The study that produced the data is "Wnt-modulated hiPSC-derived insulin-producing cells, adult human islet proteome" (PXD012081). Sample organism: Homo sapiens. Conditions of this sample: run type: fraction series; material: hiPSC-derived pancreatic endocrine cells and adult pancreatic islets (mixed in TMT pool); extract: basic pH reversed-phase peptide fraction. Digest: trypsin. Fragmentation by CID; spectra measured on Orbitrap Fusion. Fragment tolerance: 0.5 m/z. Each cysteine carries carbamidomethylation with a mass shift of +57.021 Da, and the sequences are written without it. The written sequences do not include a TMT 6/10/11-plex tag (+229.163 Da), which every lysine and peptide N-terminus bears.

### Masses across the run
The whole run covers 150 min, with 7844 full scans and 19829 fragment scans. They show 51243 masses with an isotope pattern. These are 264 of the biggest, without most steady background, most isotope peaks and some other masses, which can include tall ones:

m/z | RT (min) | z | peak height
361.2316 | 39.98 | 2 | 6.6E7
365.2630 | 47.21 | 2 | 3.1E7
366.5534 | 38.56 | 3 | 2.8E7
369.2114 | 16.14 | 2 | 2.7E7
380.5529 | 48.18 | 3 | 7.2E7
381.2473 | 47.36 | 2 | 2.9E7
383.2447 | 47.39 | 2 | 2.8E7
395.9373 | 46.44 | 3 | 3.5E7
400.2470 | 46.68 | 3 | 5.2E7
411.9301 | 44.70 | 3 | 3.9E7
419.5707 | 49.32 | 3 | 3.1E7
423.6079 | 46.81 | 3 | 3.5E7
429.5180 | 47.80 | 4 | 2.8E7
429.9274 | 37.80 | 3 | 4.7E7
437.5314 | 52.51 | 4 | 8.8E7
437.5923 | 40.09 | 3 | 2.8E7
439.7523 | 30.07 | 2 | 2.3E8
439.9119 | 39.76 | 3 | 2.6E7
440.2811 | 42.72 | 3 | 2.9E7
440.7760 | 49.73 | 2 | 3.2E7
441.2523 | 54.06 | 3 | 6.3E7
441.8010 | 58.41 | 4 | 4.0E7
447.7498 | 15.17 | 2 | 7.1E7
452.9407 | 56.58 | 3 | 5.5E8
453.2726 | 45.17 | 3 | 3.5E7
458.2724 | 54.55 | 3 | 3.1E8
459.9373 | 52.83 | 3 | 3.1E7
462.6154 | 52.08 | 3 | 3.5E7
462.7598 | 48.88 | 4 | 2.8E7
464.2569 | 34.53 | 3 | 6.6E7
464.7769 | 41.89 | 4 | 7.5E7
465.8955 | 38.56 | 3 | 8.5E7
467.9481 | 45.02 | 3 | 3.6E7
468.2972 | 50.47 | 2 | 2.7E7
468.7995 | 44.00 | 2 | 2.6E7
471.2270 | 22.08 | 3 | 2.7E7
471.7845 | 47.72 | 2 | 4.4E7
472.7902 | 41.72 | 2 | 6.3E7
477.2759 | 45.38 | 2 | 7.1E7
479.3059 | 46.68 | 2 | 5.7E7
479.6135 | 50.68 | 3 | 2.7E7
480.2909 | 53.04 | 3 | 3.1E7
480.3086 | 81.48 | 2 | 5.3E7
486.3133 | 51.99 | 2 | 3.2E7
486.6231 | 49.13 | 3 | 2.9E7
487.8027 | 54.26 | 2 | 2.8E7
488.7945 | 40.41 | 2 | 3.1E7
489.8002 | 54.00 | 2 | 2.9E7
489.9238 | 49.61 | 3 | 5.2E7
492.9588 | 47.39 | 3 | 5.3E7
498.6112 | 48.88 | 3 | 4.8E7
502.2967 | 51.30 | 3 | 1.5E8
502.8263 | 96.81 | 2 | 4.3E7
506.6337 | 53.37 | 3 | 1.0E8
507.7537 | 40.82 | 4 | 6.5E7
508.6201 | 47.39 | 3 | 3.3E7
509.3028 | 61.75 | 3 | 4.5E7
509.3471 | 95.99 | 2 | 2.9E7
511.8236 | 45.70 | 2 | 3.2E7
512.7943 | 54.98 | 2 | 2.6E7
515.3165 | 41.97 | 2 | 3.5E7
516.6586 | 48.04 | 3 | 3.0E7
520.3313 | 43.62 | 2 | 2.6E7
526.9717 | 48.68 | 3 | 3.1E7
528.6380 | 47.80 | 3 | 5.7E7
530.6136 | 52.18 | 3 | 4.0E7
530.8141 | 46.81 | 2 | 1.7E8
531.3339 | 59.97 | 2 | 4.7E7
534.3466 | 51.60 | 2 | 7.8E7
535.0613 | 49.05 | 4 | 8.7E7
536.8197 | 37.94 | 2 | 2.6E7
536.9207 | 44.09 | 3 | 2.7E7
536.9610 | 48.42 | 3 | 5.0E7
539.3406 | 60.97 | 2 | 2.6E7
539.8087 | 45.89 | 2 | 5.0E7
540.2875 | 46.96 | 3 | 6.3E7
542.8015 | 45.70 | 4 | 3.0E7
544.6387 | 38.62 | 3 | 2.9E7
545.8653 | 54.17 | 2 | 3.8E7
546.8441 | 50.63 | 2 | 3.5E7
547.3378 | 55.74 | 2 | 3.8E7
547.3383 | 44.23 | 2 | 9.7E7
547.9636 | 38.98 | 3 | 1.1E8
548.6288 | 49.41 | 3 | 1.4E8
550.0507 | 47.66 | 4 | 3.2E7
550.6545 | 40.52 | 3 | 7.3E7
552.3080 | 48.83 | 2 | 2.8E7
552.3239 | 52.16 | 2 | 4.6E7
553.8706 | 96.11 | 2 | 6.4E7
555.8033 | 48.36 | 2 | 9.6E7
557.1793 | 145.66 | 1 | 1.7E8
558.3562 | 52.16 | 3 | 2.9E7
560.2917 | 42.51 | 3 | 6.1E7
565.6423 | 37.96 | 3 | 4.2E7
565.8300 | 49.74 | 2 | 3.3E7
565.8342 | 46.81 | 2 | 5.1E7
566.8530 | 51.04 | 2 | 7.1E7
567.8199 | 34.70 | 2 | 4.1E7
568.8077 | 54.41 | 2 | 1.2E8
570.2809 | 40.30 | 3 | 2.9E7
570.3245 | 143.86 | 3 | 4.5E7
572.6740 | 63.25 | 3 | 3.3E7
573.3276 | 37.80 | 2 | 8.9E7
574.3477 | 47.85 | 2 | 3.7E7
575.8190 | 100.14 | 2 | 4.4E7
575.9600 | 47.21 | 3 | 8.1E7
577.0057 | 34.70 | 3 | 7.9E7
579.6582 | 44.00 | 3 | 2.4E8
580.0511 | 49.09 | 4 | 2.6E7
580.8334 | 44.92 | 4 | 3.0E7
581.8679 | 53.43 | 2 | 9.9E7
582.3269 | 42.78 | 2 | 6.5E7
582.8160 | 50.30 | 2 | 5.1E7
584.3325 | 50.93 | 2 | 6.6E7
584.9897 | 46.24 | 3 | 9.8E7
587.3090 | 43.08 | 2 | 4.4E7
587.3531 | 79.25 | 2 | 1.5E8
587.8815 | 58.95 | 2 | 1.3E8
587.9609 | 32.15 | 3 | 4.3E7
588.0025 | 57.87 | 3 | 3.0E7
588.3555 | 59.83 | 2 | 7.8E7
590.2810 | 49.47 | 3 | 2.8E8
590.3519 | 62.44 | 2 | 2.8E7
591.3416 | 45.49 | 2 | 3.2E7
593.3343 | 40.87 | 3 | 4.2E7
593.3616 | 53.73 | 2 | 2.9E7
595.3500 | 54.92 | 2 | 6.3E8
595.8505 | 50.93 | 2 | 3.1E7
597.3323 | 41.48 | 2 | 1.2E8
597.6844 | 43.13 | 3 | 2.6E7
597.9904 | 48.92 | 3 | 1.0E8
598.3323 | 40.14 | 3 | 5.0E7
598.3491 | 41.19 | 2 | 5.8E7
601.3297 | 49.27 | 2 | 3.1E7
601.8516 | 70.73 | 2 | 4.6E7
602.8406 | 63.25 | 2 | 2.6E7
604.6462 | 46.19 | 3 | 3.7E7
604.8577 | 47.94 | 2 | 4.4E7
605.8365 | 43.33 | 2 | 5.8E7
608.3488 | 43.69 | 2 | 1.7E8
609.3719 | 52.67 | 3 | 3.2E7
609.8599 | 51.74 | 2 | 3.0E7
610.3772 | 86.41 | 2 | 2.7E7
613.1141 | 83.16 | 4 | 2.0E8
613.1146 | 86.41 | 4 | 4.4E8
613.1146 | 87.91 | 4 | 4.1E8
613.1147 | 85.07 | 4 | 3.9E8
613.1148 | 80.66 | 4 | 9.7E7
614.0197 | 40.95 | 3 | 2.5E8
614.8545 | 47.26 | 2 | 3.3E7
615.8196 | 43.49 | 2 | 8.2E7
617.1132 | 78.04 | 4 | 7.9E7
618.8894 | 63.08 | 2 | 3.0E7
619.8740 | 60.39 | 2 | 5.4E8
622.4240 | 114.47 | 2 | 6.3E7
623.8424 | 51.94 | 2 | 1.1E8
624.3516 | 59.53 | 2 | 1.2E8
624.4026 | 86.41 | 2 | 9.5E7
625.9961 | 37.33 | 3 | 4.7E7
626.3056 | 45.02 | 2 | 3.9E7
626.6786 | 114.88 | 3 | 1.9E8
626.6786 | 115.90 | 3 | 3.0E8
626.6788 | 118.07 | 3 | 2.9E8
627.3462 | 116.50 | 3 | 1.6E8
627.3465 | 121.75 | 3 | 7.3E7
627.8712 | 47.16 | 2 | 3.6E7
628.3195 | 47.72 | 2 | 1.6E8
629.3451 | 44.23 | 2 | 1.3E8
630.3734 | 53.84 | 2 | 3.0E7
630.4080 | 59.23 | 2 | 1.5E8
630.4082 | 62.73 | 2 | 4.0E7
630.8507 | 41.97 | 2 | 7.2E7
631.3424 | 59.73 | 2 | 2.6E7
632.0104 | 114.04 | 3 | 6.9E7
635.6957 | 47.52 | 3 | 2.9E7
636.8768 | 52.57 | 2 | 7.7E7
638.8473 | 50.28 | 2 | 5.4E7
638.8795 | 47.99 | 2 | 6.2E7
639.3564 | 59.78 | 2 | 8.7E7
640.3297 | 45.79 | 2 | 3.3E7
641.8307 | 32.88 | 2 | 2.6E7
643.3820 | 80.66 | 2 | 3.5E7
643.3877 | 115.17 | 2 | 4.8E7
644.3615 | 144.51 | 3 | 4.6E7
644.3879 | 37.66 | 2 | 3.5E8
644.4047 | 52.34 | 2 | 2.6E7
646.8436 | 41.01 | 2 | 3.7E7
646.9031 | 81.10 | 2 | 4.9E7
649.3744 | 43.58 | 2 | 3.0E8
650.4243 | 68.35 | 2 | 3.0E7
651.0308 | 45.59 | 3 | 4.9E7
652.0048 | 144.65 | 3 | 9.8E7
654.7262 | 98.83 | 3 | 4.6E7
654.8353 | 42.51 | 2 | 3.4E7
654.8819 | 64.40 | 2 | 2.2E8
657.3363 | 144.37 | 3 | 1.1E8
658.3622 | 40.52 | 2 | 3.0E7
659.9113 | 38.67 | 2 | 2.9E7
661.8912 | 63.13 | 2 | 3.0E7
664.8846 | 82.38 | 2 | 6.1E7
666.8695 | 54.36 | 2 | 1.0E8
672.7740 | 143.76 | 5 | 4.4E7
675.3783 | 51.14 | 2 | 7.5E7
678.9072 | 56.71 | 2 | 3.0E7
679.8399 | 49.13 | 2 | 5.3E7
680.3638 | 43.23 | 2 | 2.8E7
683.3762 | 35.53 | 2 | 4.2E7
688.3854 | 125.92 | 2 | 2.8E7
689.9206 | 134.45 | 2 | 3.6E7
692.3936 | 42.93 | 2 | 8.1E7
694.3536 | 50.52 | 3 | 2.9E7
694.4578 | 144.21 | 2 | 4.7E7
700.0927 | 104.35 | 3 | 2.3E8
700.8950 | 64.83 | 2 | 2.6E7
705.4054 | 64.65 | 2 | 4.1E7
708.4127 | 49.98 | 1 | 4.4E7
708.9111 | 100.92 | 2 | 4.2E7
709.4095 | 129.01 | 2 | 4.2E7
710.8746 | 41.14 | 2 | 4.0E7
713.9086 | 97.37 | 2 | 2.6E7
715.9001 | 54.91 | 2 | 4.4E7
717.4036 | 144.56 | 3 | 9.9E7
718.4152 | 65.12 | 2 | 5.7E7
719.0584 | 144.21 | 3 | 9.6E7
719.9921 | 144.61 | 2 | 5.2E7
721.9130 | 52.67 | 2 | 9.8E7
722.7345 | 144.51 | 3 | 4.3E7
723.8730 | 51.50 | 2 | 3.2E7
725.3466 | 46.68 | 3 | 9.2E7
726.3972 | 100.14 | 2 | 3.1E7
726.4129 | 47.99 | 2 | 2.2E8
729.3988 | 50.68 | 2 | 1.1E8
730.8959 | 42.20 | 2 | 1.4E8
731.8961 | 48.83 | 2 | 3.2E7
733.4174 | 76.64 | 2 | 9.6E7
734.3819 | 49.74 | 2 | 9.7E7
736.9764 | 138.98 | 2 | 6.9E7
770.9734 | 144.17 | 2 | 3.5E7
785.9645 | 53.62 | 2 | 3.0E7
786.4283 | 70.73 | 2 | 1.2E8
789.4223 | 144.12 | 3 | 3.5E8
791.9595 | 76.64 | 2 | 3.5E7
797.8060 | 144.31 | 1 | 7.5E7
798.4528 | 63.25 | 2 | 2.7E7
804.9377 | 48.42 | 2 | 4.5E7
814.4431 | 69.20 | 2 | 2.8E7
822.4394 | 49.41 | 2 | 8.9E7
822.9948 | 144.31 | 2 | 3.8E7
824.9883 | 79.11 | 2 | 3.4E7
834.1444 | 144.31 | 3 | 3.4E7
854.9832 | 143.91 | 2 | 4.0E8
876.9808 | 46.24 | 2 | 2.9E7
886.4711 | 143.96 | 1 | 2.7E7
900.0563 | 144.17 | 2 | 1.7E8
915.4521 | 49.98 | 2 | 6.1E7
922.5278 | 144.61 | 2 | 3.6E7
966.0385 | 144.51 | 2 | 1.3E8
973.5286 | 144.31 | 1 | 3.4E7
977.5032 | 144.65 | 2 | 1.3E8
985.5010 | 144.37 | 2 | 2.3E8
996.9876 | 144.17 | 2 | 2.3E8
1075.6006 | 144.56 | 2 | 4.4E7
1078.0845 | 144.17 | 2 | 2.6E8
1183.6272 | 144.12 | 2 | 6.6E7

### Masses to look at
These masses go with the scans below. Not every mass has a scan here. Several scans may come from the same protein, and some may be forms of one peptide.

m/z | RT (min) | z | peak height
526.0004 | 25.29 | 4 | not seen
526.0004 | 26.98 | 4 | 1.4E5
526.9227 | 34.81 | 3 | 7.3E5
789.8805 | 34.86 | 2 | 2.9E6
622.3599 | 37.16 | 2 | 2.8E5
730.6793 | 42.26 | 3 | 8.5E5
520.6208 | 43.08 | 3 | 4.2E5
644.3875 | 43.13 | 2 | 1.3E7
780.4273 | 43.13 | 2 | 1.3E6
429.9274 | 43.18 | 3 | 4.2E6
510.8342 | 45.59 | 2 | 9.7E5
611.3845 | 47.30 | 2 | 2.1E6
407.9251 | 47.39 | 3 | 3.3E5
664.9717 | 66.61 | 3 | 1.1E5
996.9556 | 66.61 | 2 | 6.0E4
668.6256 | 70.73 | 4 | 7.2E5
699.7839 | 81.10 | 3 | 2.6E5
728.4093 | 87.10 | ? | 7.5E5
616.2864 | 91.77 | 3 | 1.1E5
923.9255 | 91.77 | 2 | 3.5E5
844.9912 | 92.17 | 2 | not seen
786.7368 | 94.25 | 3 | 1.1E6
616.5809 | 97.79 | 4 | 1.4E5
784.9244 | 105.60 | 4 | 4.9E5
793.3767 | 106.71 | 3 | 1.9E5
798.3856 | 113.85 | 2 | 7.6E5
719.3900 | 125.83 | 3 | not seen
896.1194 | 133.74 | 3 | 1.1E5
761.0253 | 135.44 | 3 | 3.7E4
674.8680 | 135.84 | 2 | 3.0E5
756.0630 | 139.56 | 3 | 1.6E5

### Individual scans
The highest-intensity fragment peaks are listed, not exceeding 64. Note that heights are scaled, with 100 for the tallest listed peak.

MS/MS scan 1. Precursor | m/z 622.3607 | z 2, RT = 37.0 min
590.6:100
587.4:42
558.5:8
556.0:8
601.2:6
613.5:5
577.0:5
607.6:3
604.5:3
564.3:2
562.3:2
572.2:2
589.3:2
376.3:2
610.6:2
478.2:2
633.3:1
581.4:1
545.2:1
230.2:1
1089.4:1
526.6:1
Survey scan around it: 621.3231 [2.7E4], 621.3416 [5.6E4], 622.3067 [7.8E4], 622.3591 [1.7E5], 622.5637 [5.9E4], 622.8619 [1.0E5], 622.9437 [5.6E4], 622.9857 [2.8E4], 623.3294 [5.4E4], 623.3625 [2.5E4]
Annotation: {"376.3": "y(1)+ +K", "613.5": "p-H2O++"}
Candidate: AAM(ox)SYVK, 0.60
Source protein: Isoform 2 of Cohesin subunit SA-2 (STAG2, Q8N3U4-2), if the peptide is right

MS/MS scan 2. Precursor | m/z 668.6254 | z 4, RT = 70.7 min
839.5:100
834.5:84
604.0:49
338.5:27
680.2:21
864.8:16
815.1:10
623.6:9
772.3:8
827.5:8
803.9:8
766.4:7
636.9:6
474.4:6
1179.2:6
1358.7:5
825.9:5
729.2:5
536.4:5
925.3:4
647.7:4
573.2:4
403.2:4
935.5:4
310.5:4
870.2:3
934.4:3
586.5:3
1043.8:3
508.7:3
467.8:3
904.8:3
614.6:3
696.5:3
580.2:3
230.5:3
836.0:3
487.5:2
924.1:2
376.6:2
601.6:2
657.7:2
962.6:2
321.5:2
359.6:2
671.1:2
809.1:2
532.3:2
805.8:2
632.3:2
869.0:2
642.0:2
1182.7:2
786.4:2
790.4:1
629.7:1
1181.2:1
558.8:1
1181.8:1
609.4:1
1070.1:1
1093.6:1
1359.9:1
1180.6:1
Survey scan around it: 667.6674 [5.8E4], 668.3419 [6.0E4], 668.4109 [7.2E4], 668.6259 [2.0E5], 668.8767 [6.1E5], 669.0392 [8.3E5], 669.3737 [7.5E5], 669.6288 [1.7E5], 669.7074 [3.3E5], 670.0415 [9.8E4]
Annotation: {"904.8": "y(10)++", "1043.8": "y(12)++ +YD", "772.3": "y(14)+++ +QV", "586.5": "b(3)+ +EQV", "935.5": "b(6)+ +YDA", "870.2": "b(11)++", "934.4": "b(12)++ +E"}
Candidate: EQVYDAMGEKEEAKK, 0.99
Source protein: Nuclear autoantigenic sperm protein (NASP, P49321)

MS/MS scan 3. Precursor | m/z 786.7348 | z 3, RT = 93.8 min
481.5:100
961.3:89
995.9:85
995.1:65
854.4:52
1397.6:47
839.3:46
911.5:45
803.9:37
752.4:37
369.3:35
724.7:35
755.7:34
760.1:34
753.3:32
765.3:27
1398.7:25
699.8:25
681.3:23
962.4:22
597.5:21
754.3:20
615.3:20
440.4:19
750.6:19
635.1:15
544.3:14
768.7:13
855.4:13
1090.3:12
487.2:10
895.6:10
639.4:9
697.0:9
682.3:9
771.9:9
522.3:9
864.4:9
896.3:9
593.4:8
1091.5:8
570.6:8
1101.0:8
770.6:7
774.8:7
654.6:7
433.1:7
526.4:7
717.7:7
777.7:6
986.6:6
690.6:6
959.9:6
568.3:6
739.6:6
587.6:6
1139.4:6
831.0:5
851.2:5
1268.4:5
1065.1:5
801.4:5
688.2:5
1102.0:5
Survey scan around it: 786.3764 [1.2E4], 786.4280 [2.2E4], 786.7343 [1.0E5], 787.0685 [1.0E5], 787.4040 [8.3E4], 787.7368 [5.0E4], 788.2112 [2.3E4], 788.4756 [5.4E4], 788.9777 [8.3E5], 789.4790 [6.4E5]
Annotation: {"369.3": "y(3)+ +PPR", "440.4": "y(4)+ +A", "568.3": "y(5)+ +Q", "639.4": "y(6)+ +A", "864.4": "y(8)+ +PQ", "961.3": "y(9)+ +P", "481.5": "y(9)++", "724.7": "y(13)++", "526.4": "b(3)+ +APQ", "597.5": "b(4)+ +A", "854.4": "b(6)+ +WA", "911.5": "b(7)+ +G", "635.1": "b(10)++ +PME", "1397.6": "b(11)+ +E", "699.8": "b(11)++", "896.3": "b(15)++", "995.9": "b(17)++ +QA", "690.6": "b(11)-H2O++", "986.6": "b(17)-H2O++", "855.4": "b(6)+ isotope", "962.4": "y(9)+ isotope", "1398.7": "b(11)+ isotope"}
Candidate: APQAWAGPMEEPPQAQAPPR, 0.99
Source protein: Drebrin (DBN1, Q16643)

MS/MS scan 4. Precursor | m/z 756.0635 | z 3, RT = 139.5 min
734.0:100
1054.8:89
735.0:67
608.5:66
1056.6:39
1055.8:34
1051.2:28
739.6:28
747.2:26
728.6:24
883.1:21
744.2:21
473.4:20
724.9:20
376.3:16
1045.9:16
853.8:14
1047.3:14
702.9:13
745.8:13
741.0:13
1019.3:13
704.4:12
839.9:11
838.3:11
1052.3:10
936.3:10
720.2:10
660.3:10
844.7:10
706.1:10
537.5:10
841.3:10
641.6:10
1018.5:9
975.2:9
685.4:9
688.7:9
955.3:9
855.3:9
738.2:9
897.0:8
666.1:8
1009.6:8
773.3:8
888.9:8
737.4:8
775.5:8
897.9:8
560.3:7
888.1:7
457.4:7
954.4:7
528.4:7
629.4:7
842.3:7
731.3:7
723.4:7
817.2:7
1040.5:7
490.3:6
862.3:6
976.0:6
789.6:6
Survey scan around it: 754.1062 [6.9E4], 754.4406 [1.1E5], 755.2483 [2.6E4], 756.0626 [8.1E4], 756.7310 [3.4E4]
Annotation: nothing assigned
Candidate: no peptide assigned

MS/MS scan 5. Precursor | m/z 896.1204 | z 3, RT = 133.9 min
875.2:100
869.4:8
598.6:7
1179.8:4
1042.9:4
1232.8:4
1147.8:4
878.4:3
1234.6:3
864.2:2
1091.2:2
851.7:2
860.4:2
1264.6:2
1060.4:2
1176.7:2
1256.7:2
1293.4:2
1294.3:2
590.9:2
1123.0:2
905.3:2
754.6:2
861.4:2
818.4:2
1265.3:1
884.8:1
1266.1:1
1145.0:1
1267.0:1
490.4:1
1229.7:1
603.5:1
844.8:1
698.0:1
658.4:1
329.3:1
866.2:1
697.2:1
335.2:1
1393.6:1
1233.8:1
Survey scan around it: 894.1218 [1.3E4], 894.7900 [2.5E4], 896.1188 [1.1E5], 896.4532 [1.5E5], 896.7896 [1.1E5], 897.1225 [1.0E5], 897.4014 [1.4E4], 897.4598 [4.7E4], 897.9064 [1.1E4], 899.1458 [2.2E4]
Annotation: {"598.6": "y(7)++", "1179.8": "y(17)++", "1176.7": "b(16)++", "1256.7": "b(17)++ +C"}
Candidate: VLSECSPLM(ox)NDIFNKECR, 0.90
Source protein: Coatomer subunit beta (COPB1, P53618)

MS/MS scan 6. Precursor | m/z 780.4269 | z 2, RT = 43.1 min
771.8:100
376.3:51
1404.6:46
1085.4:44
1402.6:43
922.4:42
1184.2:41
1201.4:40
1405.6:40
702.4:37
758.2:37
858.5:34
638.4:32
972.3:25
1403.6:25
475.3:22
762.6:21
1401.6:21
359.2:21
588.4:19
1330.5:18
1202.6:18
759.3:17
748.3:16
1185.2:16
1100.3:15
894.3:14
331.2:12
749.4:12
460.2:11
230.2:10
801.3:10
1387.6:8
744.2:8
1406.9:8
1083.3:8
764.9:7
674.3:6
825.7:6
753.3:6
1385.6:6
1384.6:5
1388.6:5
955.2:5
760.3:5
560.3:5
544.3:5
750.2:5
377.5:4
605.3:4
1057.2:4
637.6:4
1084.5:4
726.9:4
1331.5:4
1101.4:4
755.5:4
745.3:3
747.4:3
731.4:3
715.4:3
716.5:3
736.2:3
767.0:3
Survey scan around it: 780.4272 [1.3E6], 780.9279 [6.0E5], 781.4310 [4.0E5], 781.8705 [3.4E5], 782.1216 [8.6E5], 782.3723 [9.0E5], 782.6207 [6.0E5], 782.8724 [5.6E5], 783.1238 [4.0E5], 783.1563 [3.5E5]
Annotation: {"376.3": "y(1)+ +K", "475.3": "y(2)+ +V", "638.4": "y(3)+ +Y", "801.3": "y(4)+ +Y", "858.5": "y(5)+ +G", "359.2": "b(1)+ +E", "460.2": "b(2)+ +T", "588.4": "b(3)+ +Q", "702.4": "b(4)+ +N", "922.4": "b(6)+ +GY", "1085.4": "b(7)+ +Y", "331.2": "a(1)+", "560.3": "a(3)+", "674.3": "a(4)+", "731.4": "a(5)+"}
Candidate: ETQNGYYVK, 0.99
Source protein: Neuropilin-2 (NRP2, O60462)

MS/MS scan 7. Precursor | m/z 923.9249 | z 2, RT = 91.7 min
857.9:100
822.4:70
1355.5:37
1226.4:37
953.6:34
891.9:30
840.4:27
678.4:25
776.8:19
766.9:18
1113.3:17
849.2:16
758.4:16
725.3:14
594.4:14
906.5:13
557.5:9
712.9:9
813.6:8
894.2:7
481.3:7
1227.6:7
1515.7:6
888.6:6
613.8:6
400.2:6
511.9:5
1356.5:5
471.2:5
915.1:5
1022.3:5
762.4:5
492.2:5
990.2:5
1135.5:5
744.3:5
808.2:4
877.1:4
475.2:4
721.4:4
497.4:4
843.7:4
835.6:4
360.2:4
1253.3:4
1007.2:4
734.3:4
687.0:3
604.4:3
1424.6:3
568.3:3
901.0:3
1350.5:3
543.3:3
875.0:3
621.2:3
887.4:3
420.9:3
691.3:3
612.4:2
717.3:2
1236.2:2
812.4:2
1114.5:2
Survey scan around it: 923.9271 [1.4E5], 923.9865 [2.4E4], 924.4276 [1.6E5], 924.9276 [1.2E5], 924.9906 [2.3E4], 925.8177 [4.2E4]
Annotation: {"492.2": "y(4)+", "621.2": "y(5)+ +E", "734.3": "y(6)+ +I", "894.2": "y(7)+ +C", "481.3": "b(2)+ +NH", "594.4": "b(3)+ +I", "725.3": "b(4)+ +M", "840.4": "b(5)+ +D", "953.6": "b(6)+ +L", "1113.3": "b(7)+ +C", "557.5": "b(7)++", "1226.4": "b(8)+ +I", "1355.5": "b(9)+ +E", "678.4": "b(9)++", "1515.7": "b(10)+ +C", "758.4": "b(10)++", "857.9": "b(12)++ +QA", "475.2": "y(4)-NH3+", "717.3": "y(6)-NH3+", "812.4": "a(5)+", "822.4": "b(5)-H2O+ or b(11)++", "915.1": "p-H2O++", "1114.5": "b(7)+ isotope", "1227.6": "b(8)+ isotope", "1356.5": "b(9)+ isotope"}
Candidate: NHIMDLCIECQAN, 0.99
Source protein: E3 ubiquitin-protein ligase RBX1 (RBX1, P62877)

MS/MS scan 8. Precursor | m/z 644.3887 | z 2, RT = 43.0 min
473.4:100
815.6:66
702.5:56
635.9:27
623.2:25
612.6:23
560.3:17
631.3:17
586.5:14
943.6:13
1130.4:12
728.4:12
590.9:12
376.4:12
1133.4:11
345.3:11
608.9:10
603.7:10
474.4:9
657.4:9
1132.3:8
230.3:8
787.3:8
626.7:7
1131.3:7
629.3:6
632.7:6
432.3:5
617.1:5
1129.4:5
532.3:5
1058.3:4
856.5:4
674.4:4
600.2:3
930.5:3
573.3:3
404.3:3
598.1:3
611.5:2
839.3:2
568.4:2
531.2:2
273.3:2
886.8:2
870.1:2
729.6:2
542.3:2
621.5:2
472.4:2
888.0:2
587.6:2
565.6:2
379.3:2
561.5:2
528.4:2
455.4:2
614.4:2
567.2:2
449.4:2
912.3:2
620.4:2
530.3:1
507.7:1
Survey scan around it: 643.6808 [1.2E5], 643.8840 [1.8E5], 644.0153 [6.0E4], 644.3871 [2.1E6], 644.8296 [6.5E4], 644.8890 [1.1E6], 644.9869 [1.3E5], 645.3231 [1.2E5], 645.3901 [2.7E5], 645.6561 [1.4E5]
Annotation: {"376.4": "y(1)+ +K", "473.4": "y(2)+ +P", "586.5": "y(3)+ +L", "657.4": "y(4)+ +A", "728.4": "y(5)+ +A", "856.5": "y(6)+ +Q", "943.6": "y(7)+ +S", "345.3": "b(1)+ +D", "432.3": "b(2)+ +S", "560.3": "b(3)+ +Q", "631.3": "b(4)+ +A", "702.5": "b(5)+ +A", "815.6": "b(6)+ +L", "568.4": "y(3)-H2O+", "542.3": "b(3)-H2O+", "404.3": "a(2)+", "532.3": "a(3)+", "674.4": "a(5)+", "474.4": "y(2)+ isotope", "587.6": "y(3)+ isotope", "729.6": "y(5)+ isotope"}
Candidate: DSQAALPK, 0.99
Source protein: Drebrin (DBN1, Q16643)

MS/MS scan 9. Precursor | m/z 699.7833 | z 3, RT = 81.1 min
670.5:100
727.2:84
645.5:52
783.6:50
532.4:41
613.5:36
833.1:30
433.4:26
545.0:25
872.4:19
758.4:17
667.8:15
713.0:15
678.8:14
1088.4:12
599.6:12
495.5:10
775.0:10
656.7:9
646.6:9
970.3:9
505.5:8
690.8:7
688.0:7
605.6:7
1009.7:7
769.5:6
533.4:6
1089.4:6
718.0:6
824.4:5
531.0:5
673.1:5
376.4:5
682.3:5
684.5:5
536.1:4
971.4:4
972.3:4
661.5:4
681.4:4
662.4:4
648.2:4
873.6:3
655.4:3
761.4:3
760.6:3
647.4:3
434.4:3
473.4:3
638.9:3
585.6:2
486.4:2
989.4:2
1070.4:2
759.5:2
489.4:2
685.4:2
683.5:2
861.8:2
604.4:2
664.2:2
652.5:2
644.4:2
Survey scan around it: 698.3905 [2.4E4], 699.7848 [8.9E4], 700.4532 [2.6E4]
Annotation: {"433.4": "y(2)+ +GK", "532.4": "y(3)+ +V", "645.5": "y(4)+ +I", "758.4": "y(5)+ +I", "872.4": "y(6)+ +N", "1009.7": "y(7)+ +H", "505.5": "y(7)++", "495.5": "b(5)++", "545.0": "b(6)++ +V", "613.5": "b(7)++ +H", "670.5": "b(8)++ +N", "727.2": "b(9)++ +I", "783.6": "b(10)++ +I", "833.1": "b(11)++ +V", "769.5": "b(3)-H2O+", "434.4": "y(2)+ isotope", "533.4": "y(3)+ isotope", "646.6": "y(4)+ isotope", "873.6": "y(6)+ isotope"}
Candidate: KVTTTVHNIIVGK, 0.99
Source protein: Oxysterol-binding protein 1 (OSBP, P22059)

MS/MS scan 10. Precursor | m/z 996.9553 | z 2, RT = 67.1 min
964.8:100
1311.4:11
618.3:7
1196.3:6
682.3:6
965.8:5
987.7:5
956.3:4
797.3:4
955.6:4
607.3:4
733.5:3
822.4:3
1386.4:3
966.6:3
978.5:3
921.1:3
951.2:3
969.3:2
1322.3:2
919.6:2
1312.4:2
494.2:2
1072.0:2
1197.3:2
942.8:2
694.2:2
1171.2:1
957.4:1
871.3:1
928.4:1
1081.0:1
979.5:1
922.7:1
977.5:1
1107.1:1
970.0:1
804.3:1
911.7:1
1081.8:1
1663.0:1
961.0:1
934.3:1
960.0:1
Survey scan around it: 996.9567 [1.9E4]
Annotation: {"682.3": "y(5)+", "797.3": "y(6)+ +D", "1386.4": "y(11)+", "494.2": "b(2)+ +TY", "607.3": "b(3)+ +I", "822.4": "b(5)+ +SQ", "1311.4": "b(9)+", "987.7": "p-H2O++", "1312.4": "b(9)+ isotope"}
Candidate: TYISQVCDDTM(ox)VCR, 0.99
Source protein: Armadillo repeat-containing X-linked protein 1 (ARMCX1, Q9P291)

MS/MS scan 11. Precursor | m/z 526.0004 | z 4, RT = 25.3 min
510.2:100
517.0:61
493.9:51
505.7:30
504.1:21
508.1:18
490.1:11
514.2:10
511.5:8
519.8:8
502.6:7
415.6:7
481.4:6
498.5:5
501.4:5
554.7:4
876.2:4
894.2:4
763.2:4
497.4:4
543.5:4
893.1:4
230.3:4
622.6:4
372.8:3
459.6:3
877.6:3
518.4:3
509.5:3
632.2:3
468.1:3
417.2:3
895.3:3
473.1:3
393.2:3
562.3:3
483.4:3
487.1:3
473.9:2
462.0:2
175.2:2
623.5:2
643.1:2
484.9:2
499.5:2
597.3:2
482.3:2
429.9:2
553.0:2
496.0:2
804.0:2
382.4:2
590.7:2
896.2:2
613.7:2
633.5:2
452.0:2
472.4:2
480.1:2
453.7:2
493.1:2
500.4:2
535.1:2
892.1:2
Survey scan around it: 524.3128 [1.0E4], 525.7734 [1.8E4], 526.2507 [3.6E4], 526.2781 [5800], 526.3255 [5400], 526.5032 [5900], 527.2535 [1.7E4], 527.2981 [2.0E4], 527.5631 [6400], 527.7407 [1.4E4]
Annotation: {"175.2": "y(1)+ +R", "417.2": "y(3)+ +LE", "497.4": "y(7)++", "597.3": "b(3)+ +HTE", "517.0": "b(10)+++"}
Candidate: HTEM(ox)IHNYM(ox)EHLER, 0.95
Source protein: C-Jun-amino-terminal kinase-interacting protein 4 (SPAG9, O60271)

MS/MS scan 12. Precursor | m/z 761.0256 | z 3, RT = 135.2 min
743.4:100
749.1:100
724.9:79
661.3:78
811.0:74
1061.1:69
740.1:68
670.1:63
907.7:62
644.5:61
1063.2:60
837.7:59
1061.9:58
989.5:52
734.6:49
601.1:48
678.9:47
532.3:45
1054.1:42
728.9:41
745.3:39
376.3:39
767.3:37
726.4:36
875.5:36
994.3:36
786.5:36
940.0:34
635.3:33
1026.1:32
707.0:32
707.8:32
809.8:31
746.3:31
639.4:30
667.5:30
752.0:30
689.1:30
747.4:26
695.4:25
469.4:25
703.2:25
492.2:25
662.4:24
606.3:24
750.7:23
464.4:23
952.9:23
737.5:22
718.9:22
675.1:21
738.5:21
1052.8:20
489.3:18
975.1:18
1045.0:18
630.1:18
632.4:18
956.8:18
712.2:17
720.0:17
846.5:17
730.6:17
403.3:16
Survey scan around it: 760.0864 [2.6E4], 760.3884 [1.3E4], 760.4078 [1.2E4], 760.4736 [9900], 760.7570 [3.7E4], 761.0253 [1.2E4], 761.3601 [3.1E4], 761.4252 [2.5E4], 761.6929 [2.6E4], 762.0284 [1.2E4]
Annotation: {"403.3": "y(3)+ +VER", "532.3": "y(4)+ +E", "661.3": "y(5)+ +E", "907.7": "y(7)+ +FV", "994.3": "y(8)+ +S", "492.2": "b(2)+ +YV", "639.4": "b(3)+ +F", "767.3": "b(4)+ +Q", "601.1": "b(8)++", "644.5": "b(9)++ +S", "811.0": "b(12)++ +SFV", "875.5": "b(13)++ +E", "940.0": "b(14)++ +E", "989.5": "b(15)++ +V", "1054.1": "b(16)++ +E", "1045.0": "b(16)-H2O++", "464.4": "a(2)+ or b(5)++", "662.4": "y(5)+ isotope"}
Candidate: YVFQCTDGSSFVEEVER, 0.99
Source protein: Slit homolog 3 protein (SLIT3, O75094)

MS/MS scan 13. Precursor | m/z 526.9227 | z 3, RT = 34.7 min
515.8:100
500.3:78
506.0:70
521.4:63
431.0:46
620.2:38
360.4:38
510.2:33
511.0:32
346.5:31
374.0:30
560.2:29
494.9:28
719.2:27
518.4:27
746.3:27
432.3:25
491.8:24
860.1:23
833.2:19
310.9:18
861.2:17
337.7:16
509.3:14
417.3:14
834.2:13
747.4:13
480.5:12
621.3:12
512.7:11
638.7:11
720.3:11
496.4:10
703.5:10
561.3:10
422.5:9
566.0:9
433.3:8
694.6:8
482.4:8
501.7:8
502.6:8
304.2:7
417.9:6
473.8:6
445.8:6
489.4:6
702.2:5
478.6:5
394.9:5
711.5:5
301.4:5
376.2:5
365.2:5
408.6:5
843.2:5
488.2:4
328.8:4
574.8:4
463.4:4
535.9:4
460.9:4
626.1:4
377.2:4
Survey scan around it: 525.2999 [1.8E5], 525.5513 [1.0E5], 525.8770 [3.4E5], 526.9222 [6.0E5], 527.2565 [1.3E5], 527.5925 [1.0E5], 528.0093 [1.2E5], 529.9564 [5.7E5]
Annotation: {"304.2": "y(2)+ +ER", "432.3": "y(3)+ +Q", "560.2": "y(4)+ +Q", "746.3": "y(5)+ +W", "374.0": "y(5)++", "860.1": "y(6)+ +N", "431.0": "y(6)++", "480.5": "y(7)++ +V", "620.2": "b(3)+ +M(ox)DQ", "719.2": "b(4)+ +V", "833.2": "b(5)+ +N", "417.3": "b(5)++", "510.2": "b(6)++ +W", "702.2": "b(4)-NH3+", "433.3": "y(3)+ isotope", "561.3": "y(4)+ isotope", "621.3": "b(3)+ isotope", "720.3": "b(4)+ isotope", "747.4": "y(5)+ isotope", "834.2": "b(5)+ isotope"}
Candidate: M(ox)DQVNWQQER, 0.99
Source protein: HBS1-like protein (HBS1L, Q9Y450)

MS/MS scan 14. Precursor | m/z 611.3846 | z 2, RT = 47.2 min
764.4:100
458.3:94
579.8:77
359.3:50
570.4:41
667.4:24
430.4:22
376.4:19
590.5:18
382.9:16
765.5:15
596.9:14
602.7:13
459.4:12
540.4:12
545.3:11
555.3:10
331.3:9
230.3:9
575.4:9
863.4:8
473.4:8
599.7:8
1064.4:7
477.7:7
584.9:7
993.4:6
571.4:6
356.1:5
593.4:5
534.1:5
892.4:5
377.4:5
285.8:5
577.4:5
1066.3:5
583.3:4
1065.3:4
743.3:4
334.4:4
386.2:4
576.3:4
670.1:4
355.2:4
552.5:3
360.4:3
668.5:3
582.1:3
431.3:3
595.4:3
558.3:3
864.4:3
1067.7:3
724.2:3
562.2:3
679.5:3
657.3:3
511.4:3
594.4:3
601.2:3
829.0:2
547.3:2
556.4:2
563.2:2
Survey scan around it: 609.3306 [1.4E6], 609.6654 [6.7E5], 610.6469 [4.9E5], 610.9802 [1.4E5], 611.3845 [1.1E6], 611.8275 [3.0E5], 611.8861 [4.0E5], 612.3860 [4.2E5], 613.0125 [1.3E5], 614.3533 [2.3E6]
Annotation: {"376.4": "y(1)+ +K", "473.4": "y(2)+ +P", "570.4": "y(3)+ +P", "667.4": "y(4)+ +P", "764.4": "y(5)+ +P", "382.9": "y(5)++", "863.4": "y(6)+ +V", "359.3": "b(1)+ +E", "458.3": "b(2)+ +V", "555.3": "b(3)+ +P", "331.3": "a(1)+", "430.4": "a(2)+", "602.7": "p-H2O++", "360.4": "b(1)+ isotope", "377.4": "y(1)+ isotope", "459.4": "b(2)+ isotope", "556.4": "b(3)+ isotope", "571.4": "y(3)+ isotope", "668.5": "y(4)+ isotope", "765.5": "y(5)+ isotope", "864.4": "y(6)+ isotope"}
Candidate: EVPPPPK, 0.99
Source protein: Protein SON (SON, P18583) (or a close relative)

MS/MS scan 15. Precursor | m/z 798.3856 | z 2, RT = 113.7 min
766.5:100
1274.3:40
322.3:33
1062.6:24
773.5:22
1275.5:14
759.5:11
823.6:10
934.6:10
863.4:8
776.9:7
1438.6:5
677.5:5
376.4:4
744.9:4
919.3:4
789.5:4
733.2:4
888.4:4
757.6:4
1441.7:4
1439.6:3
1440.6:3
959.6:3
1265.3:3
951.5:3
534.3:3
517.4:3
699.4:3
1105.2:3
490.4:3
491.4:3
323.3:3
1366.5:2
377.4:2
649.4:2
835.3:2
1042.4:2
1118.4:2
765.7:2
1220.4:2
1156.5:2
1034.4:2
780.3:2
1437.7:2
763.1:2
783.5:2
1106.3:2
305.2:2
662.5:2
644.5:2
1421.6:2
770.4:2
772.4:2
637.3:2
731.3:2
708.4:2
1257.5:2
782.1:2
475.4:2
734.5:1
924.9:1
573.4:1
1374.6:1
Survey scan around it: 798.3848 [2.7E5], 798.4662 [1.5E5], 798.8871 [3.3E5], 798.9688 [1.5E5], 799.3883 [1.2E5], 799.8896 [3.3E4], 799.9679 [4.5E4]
Annotation: {"322.3": "y(2)+ +FR", "534.3": "y(4)+ +PD", "733.2": "y(6)+ +AQ", "919.3": "y(7)+ +W", "1265.3": "y(9)+ +CW", "677.5": "b(3)+ +TCW", "863.4": "b(4)+ +W", "934.6": "b(5)+ +A", "1062.6": "b(6)+ +Q", "1274.3": "b(8)+ +PD", "517.4": "y(4)-NH3+", "649.4": "a(3)+", "835.3": "a(4)+", "789.5": "p-H2O++", "1275.5": "b(8)+ isotope"}
Candidate: TCWWAQPDFR, 0.99
Source protein: Proto-oncogene Wnt-3 (WNT3, P56703)

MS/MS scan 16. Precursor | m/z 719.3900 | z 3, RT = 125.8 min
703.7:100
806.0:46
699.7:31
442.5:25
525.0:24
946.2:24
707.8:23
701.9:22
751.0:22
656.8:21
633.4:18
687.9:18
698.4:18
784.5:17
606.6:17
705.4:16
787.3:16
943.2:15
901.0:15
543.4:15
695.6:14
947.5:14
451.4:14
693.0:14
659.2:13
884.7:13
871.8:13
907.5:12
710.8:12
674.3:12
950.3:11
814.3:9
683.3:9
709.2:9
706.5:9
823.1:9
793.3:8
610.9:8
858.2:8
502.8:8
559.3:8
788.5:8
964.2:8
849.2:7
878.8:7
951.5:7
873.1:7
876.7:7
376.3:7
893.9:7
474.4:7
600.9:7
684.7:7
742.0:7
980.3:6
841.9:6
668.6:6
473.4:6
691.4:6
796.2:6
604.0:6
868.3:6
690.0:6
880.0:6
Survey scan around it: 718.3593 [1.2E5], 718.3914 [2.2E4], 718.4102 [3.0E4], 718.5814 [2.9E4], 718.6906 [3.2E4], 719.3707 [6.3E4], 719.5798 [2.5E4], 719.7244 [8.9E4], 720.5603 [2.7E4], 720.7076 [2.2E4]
Annotation: {"442.5": "y(4)+", "543.4": "y(5)+ +T", "907.5": "y(8)+ +NHL", "604.0": "y(11)++ +LEG", "806.0": "y(14)++ +ELY", "751.0": "b(11)++", "858.2": "b(13)++ +LT", "893.9": "b(14)++ +A", "943.2": "b(15)++ +V"}
Candidate: DVTELYLEGNHLTAVPR, 0.99
Source protein: Slit homolog 3 protein (SLIT3, O75094)

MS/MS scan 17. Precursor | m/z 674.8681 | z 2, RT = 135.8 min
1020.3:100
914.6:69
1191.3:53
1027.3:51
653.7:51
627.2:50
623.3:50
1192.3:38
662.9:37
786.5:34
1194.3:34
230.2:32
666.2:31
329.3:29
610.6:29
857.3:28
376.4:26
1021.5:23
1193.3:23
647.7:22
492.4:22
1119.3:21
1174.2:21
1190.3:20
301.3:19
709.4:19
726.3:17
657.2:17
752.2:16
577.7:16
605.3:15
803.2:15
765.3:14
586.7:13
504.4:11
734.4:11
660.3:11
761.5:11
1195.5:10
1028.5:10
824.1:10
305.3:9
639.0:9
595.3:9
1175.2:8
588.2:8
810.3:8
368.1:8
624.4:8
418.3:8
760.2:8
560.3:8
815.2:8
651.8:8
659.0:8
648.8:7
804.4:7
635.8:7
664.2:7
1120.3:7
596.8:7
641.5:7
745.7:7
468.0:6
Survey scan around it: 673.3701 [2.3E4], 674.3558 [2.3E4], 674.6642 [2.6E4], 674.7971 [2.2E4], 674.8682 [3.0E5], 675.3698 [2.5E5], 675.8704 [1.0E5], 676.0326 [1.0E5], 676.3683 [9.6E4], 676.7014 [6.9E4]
Annotation: {"726.3": "y(5)+", "857.3": "y(6)+ +M", "1020.3": "y(7)+ +Y", "329.3": "b(1)+ +V", "492.4": "b(2)+ +Y", "623.3": "b(3)+ +M", "786.5": "b(4)+ +Y", "914.6": "b(5)+ +Q", "305.3": "y(2)-NH3+", "418.3": "y(3)-NH3+", "709.4": "y(5)-NH3+", "605.3": "b(3)-H2O+", "301.3": "a(1)+", "595.3": "a(3)+", "666.2": "p-H2O++", "624.4": "b(3)+ isotope"}
Candidate: VYMYQLFR, 0.99
Source protein: Glycogen synthase kinase-3 alpha (GSK3A, P49840)

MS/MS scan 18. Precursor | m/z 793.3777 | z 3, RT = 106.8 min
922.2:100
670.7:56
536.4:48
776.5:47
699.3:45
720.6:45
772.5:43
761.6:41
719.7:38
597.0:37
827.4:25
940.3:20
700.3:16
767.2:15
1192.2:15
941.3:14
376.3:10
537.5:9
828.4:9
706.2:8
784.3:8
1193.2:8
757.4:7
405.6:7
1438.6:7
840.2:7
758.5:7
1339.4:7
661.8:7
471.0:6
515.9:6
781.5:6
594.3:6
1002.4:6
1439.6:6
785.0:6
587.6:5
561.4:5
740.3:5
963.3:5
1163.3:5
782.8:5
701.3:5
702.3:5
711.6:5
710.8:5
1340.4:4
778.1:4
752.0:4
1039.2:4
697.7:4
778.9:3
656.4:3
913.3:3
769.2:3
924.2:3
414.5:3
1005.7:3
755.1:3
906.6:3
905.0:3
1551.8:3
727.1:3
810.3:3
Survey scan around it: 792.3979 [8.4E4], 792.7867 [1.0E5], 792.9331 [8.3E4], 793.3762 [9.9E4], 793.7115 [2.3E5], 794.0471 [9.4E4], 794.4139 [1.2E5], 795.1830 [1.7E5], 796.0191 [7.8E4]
Annotation: {"376.3": "y(1)+ +K", "536.4": "y(2)+ +C", "699.3": "y(3)+ +Y", "827.4": "y(4)+ +Q", "940.3": "y(5)+ +L", "702.3": "b(4)+", "1192.2": "b(9)+", "597.0": "b(9)++", "1339.4": "b(10)+ +F", "670.7": "b(10)++", "1438.6": "b(11)+ +V", "719.7": "b(11)++", "1551.8": "b(12)+ +L", "776.5": "b(12)++", "922.2": "b(14)++ +QY", "710.8": "b(11)-H2O++", "767.2": "b(12)-H2O++", "537.5": "y(2)+ isotope", "700.3": "y(3)+ isotope", "828.4": "y(4)+ isotope", "941.3": "y(5)+ isotope", "1193.2": "b(9)+ isotope", "1340.4": "b(10)+ isotope", "1439.6": "b(11)+ isotope"}
Candidate: QNN(deam)DSDCGAFVLQYCK, 0.50; alternatively QN(deam)NDSDCGAFVLQYCK, 0.40
The fragments leave the site open.
Source protein: Sentrin-specific protease 3 (SENP3, Q9H4L4)

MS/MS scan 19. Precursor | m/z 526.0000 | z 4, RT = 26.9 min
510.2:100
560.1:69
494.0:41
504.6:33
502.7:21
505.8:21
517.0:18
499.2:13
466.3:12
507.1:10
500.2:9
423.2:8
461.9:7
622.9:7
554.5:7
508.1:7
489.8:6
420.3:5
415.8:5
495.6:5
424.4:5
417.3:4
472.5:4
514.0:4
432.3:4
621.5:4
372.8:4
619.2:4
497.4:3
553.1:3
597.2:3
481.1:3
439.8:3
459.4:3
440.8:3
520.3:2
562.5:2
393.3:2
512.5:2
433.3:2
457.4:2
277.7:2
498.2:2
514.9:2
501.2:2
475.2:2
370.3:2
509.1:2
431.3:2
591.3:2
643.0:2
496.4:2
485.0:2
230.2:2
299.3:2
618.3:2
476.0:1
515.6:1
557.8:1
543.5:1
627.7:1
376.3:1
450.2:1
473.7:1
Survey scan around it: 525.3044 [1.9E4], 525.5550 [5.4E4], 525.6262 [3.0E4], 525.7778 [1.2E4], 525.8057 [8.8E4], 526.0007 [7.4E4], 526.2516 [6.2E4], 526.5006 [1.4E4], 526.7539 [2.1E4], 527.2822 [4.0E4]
The same precursor as scan 11, but 2 min later. The peaks in common include that scan's b(3)+, b(10)+++ and y(3)+.
Annotation: {"417.3": "y(3)+ +LER", "597.2": "b(3)+ +HTE", "517.0": "b(10)+++"}
Candidate: HTEM(ox)IHNYM(ox)EHLER, 0.90
Source protein: C-Jun-amino-terminal kinase-interacting protein 4 (SPAG9, O60271)

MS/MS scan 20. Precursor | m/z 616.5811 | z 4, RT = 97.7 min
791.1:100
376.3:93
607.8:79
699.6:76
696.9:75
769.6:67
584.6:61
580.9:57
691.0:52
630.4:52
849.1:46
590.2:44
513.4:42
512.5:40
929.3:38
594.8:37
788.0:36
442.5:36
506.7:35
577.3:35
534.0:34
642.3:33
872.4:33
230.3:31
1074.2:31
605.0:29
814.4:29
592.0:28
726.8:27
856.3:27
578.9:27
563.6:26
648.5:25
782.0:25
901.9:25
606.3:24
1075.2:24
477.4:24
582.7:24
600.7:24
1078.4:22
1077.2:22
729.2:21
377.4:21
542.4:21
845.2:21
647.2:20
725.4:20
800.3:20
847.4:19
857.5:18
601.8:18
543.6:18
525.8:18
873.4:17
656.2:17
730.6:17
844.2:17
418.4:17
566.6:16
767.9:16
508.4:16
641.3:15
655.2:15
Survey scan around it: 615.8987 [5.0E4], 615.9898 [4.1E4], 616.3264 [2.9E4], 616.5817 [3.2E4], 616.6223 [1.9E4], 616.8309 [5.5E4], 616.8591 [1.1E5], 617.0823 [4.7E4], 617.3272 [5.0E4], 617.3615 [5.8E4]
Annotation: {"376.3": "y(1)+ +K", "513.4": "y(2)+ +H", "642.3": "y(3)+ +E", "542.4": "y(7)++", "592.0": "y(8)++ +V", "699.6": "y(10)++ +SQ", "767.9": "y(11)++ +H", "512.5": "y(11)+++", "630.4": "b(3)+ +VWD", "800.3": "b(5)+ +VA", "534.0": "b(7)++ +EH", "577.3": "b(8)++ +S", "641.3": "b(9)++ +Q", "691.0": "b(10)++ +V", "791.1": "b(12)++ +AE", "847.4": "b(13)++ +L", "696.9": "b(16)+++ +QEH", "782.0": "b(12)-H2O++", "377.4": "y(1)+ isotope"}
Candidate: VWDVAEHSQVAELQEHK, 0.99
Source protein: Mitogen-activated protein kinase-binding protein 1 (MAPKBP1, O60336)

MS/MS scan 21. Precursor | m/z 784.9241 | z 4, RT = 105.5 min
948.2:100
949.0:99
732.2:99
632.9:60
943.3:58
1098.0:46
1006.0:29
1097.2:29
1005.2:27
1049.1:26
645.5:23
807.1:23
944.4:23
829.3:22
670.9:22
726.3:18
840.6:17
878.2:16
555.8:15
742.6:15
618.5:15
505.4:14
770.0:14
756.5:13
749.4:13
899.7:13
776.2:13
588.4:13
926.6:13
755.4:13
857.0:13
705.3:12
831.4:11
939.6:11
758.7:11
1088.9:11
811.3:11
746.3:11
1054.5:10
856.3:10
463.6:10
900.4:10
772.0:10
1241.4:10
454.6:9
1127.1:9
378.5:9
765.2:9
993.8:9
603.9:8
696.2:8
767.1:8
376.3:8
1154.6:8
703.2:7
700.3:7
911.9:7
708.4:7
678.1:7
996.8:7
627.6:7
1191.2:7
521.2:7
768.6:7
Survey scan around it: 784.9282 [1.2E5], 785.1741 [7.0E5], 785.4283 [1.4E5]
Annotation: {"505.4": "y(2)+ +EK", "618.5": "y(3)+ +L", "755.4": "y(4)+ +H", "378.5": "y(4)++", "678.1": "y(7)++ +KLE", "807.1": "y(9)++ +EE", "900.4": "y(11)++ +SV", "948.2": "y(12)++ +P", "632.9": "y(12)+++", "1006.0": "y(13)++ +N", "670.9": "y(13)+++", "1049.1": "y(14)++ +S", "1098.0": "y(15)++ +P", "732.2": "y(15)+++", "1154.6": "y(16)++ +N", "911.9": "y(21)+++", "588.4": "b(4)+", "645.5": "b(5)+ +G", "742.6": "b(6)+ +P", "943.3": "b(8)+ +SN", "1127.1": "b(18)++", "996.8": "y(13)-H2O++", "926.6": "b(8)-NH3+", "944.4": "b(8)+ isotope"}
Candidate: SSPSGPSNPSNPSVEEKLEHLEK, 0.99
Source protein: BRI3-binding protein (BRI3BP, Q8WY22)

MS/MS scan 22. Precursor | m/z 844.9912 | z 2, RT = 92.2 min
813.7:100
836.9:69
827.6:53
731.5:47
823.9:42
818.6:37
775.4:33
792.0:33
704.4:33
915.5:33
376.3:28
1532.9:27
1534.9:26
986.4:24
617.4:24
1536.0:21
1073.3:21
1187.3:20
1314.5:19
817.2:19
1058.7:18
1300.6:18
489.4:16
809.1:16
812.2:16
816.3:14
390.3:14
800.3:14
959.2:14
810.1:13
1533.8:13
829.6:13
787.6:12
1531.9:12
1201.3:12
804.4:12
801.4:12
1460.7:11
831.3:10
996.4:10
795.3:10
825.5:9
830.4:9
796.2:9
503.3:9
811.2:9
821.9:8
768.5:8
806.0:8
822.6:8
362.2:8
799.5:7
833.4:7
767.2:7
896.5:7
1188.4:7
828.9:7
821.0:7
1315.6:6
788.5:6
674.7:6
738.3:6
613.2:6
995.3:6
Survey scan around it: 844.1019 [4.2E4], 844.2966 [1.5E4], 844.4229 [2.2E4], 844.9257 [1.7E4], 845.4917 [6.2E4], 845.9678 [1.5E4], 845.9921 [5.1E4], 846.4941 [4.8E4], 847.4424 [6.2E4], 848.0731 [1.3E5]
Annotation: {"376.3": "y(1)+ +K", "995.3": "y(7)+", "836.9": "p-NH3++"}
Candidate: IHVDFSQSVAK, 0.55
Source protein: Peptidyl-prolyl cis-trans isomerase-like 4 (PPIL4, Q8WUA2), if the peptide is right

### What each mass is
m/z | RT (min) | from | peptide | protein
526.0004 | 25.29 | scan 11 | HTEM(ox)IHNYM(ox)EHLER | SPAG9
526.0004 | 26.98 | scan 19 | HTEM(ox)IHNYM(ox)EHLER | SPAG9
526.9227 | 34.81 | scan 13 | M(ox)DQVNWQQER | HBS1L
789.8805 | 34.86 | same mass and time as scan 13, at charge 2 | M(ox)DQVNWQQER | HBS1L
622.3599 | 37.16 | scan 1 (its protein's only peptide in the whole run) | AAM(ox)SYVK (uncertain) | STAG2, if the peptide is right (rests on one peptide)
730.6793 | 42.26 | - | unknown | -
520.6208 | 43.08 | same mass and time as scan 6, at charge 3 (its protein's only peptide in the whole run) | ETQNGYYVK | NRP2 (rests on one peptide)
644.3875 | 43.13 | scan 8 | DSQAALPK | DBN1
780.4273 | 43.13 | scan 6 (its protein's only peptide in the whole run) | ETQNGYYVK | NRP2 (rests on one peptide)
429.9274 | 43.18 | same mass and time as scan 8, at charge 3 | DSQAALPK | DBN1
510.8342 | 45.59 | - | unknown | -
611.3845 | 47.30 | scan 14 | EVPPPPK | SON (or a close relative)
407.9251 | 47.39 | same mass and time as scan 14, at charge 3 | EVPPPPK | SON (or a close relative)
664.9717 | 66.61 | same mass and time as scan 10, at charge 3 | TYISQVCDDTM(ox)VCR | ARMCX1
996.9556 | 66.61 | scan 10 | TYISQVCDDTM(ox)VCR | ARMCX1
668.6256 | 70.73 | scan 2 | EQVYDAMGEKEEAKK | NASP
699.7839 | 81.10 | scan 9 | KVTTTVHNIIVGK | OSBP
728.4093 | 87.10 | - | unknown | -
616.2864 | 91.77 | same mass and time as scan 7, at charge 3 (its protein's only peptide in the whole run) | NHIMDLCIECQAN | RBX1 (rests on one peptide)
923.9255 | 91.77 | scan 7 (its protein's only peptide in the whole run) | NHIMDLCIECQAN | RBX1 (rests on one peptide)
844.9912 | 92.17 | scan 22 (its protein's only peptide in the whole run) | IHVDFSQSVAK (uncertain) | PPIL4, if the peptide is right (rests on one peptide)
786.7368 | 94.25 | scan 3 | APQAWAGPMEEPPQAQAPPR | DBN1
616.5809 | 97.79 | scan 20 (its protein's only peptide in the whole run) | VWDVAEHSQVAELQEHK | MAPKBP1 (rests on one peptide)
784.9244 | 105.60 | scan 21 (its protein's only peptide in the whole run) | SSPSGPSNPSNPSVEEKLEHLEK | BRI3BP (rests on one peptide)
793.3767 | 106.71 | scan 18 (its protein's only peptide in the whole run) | QNN(deam)DSDCGAFVLQYCK (site uncertain) | SENP3 (rests on one peptide)
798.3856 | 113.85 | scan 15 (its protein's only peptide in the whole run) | TCWWAQPDFR | WNT3 (rests on one peptide)
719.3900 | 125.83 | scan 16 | DVTELYLEGNHLTAVPR | SLIT3
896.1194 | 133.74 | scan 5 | VLSECSPLM(ox)NDIFNKECR | COPB1
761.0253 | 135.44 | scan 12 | YVFQCTDGSSFVEEVER | SLIT3
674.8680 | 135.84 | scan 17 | VYMYQLFR | GSK3A
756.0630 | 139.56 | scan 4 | unknown | -

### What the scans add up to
- Scans 3 and 8: 2 peptides of Drebrin (DBN1, Q16643). These scans cover residues 72-79 and 393-412 of its 649 residues.
- Scans 12 and 16: 2 peptides of Slit homolog 3 protein (SLIT3, O75094). These scans cover residues 753-769 and 1497-1513 of its 1523 residues.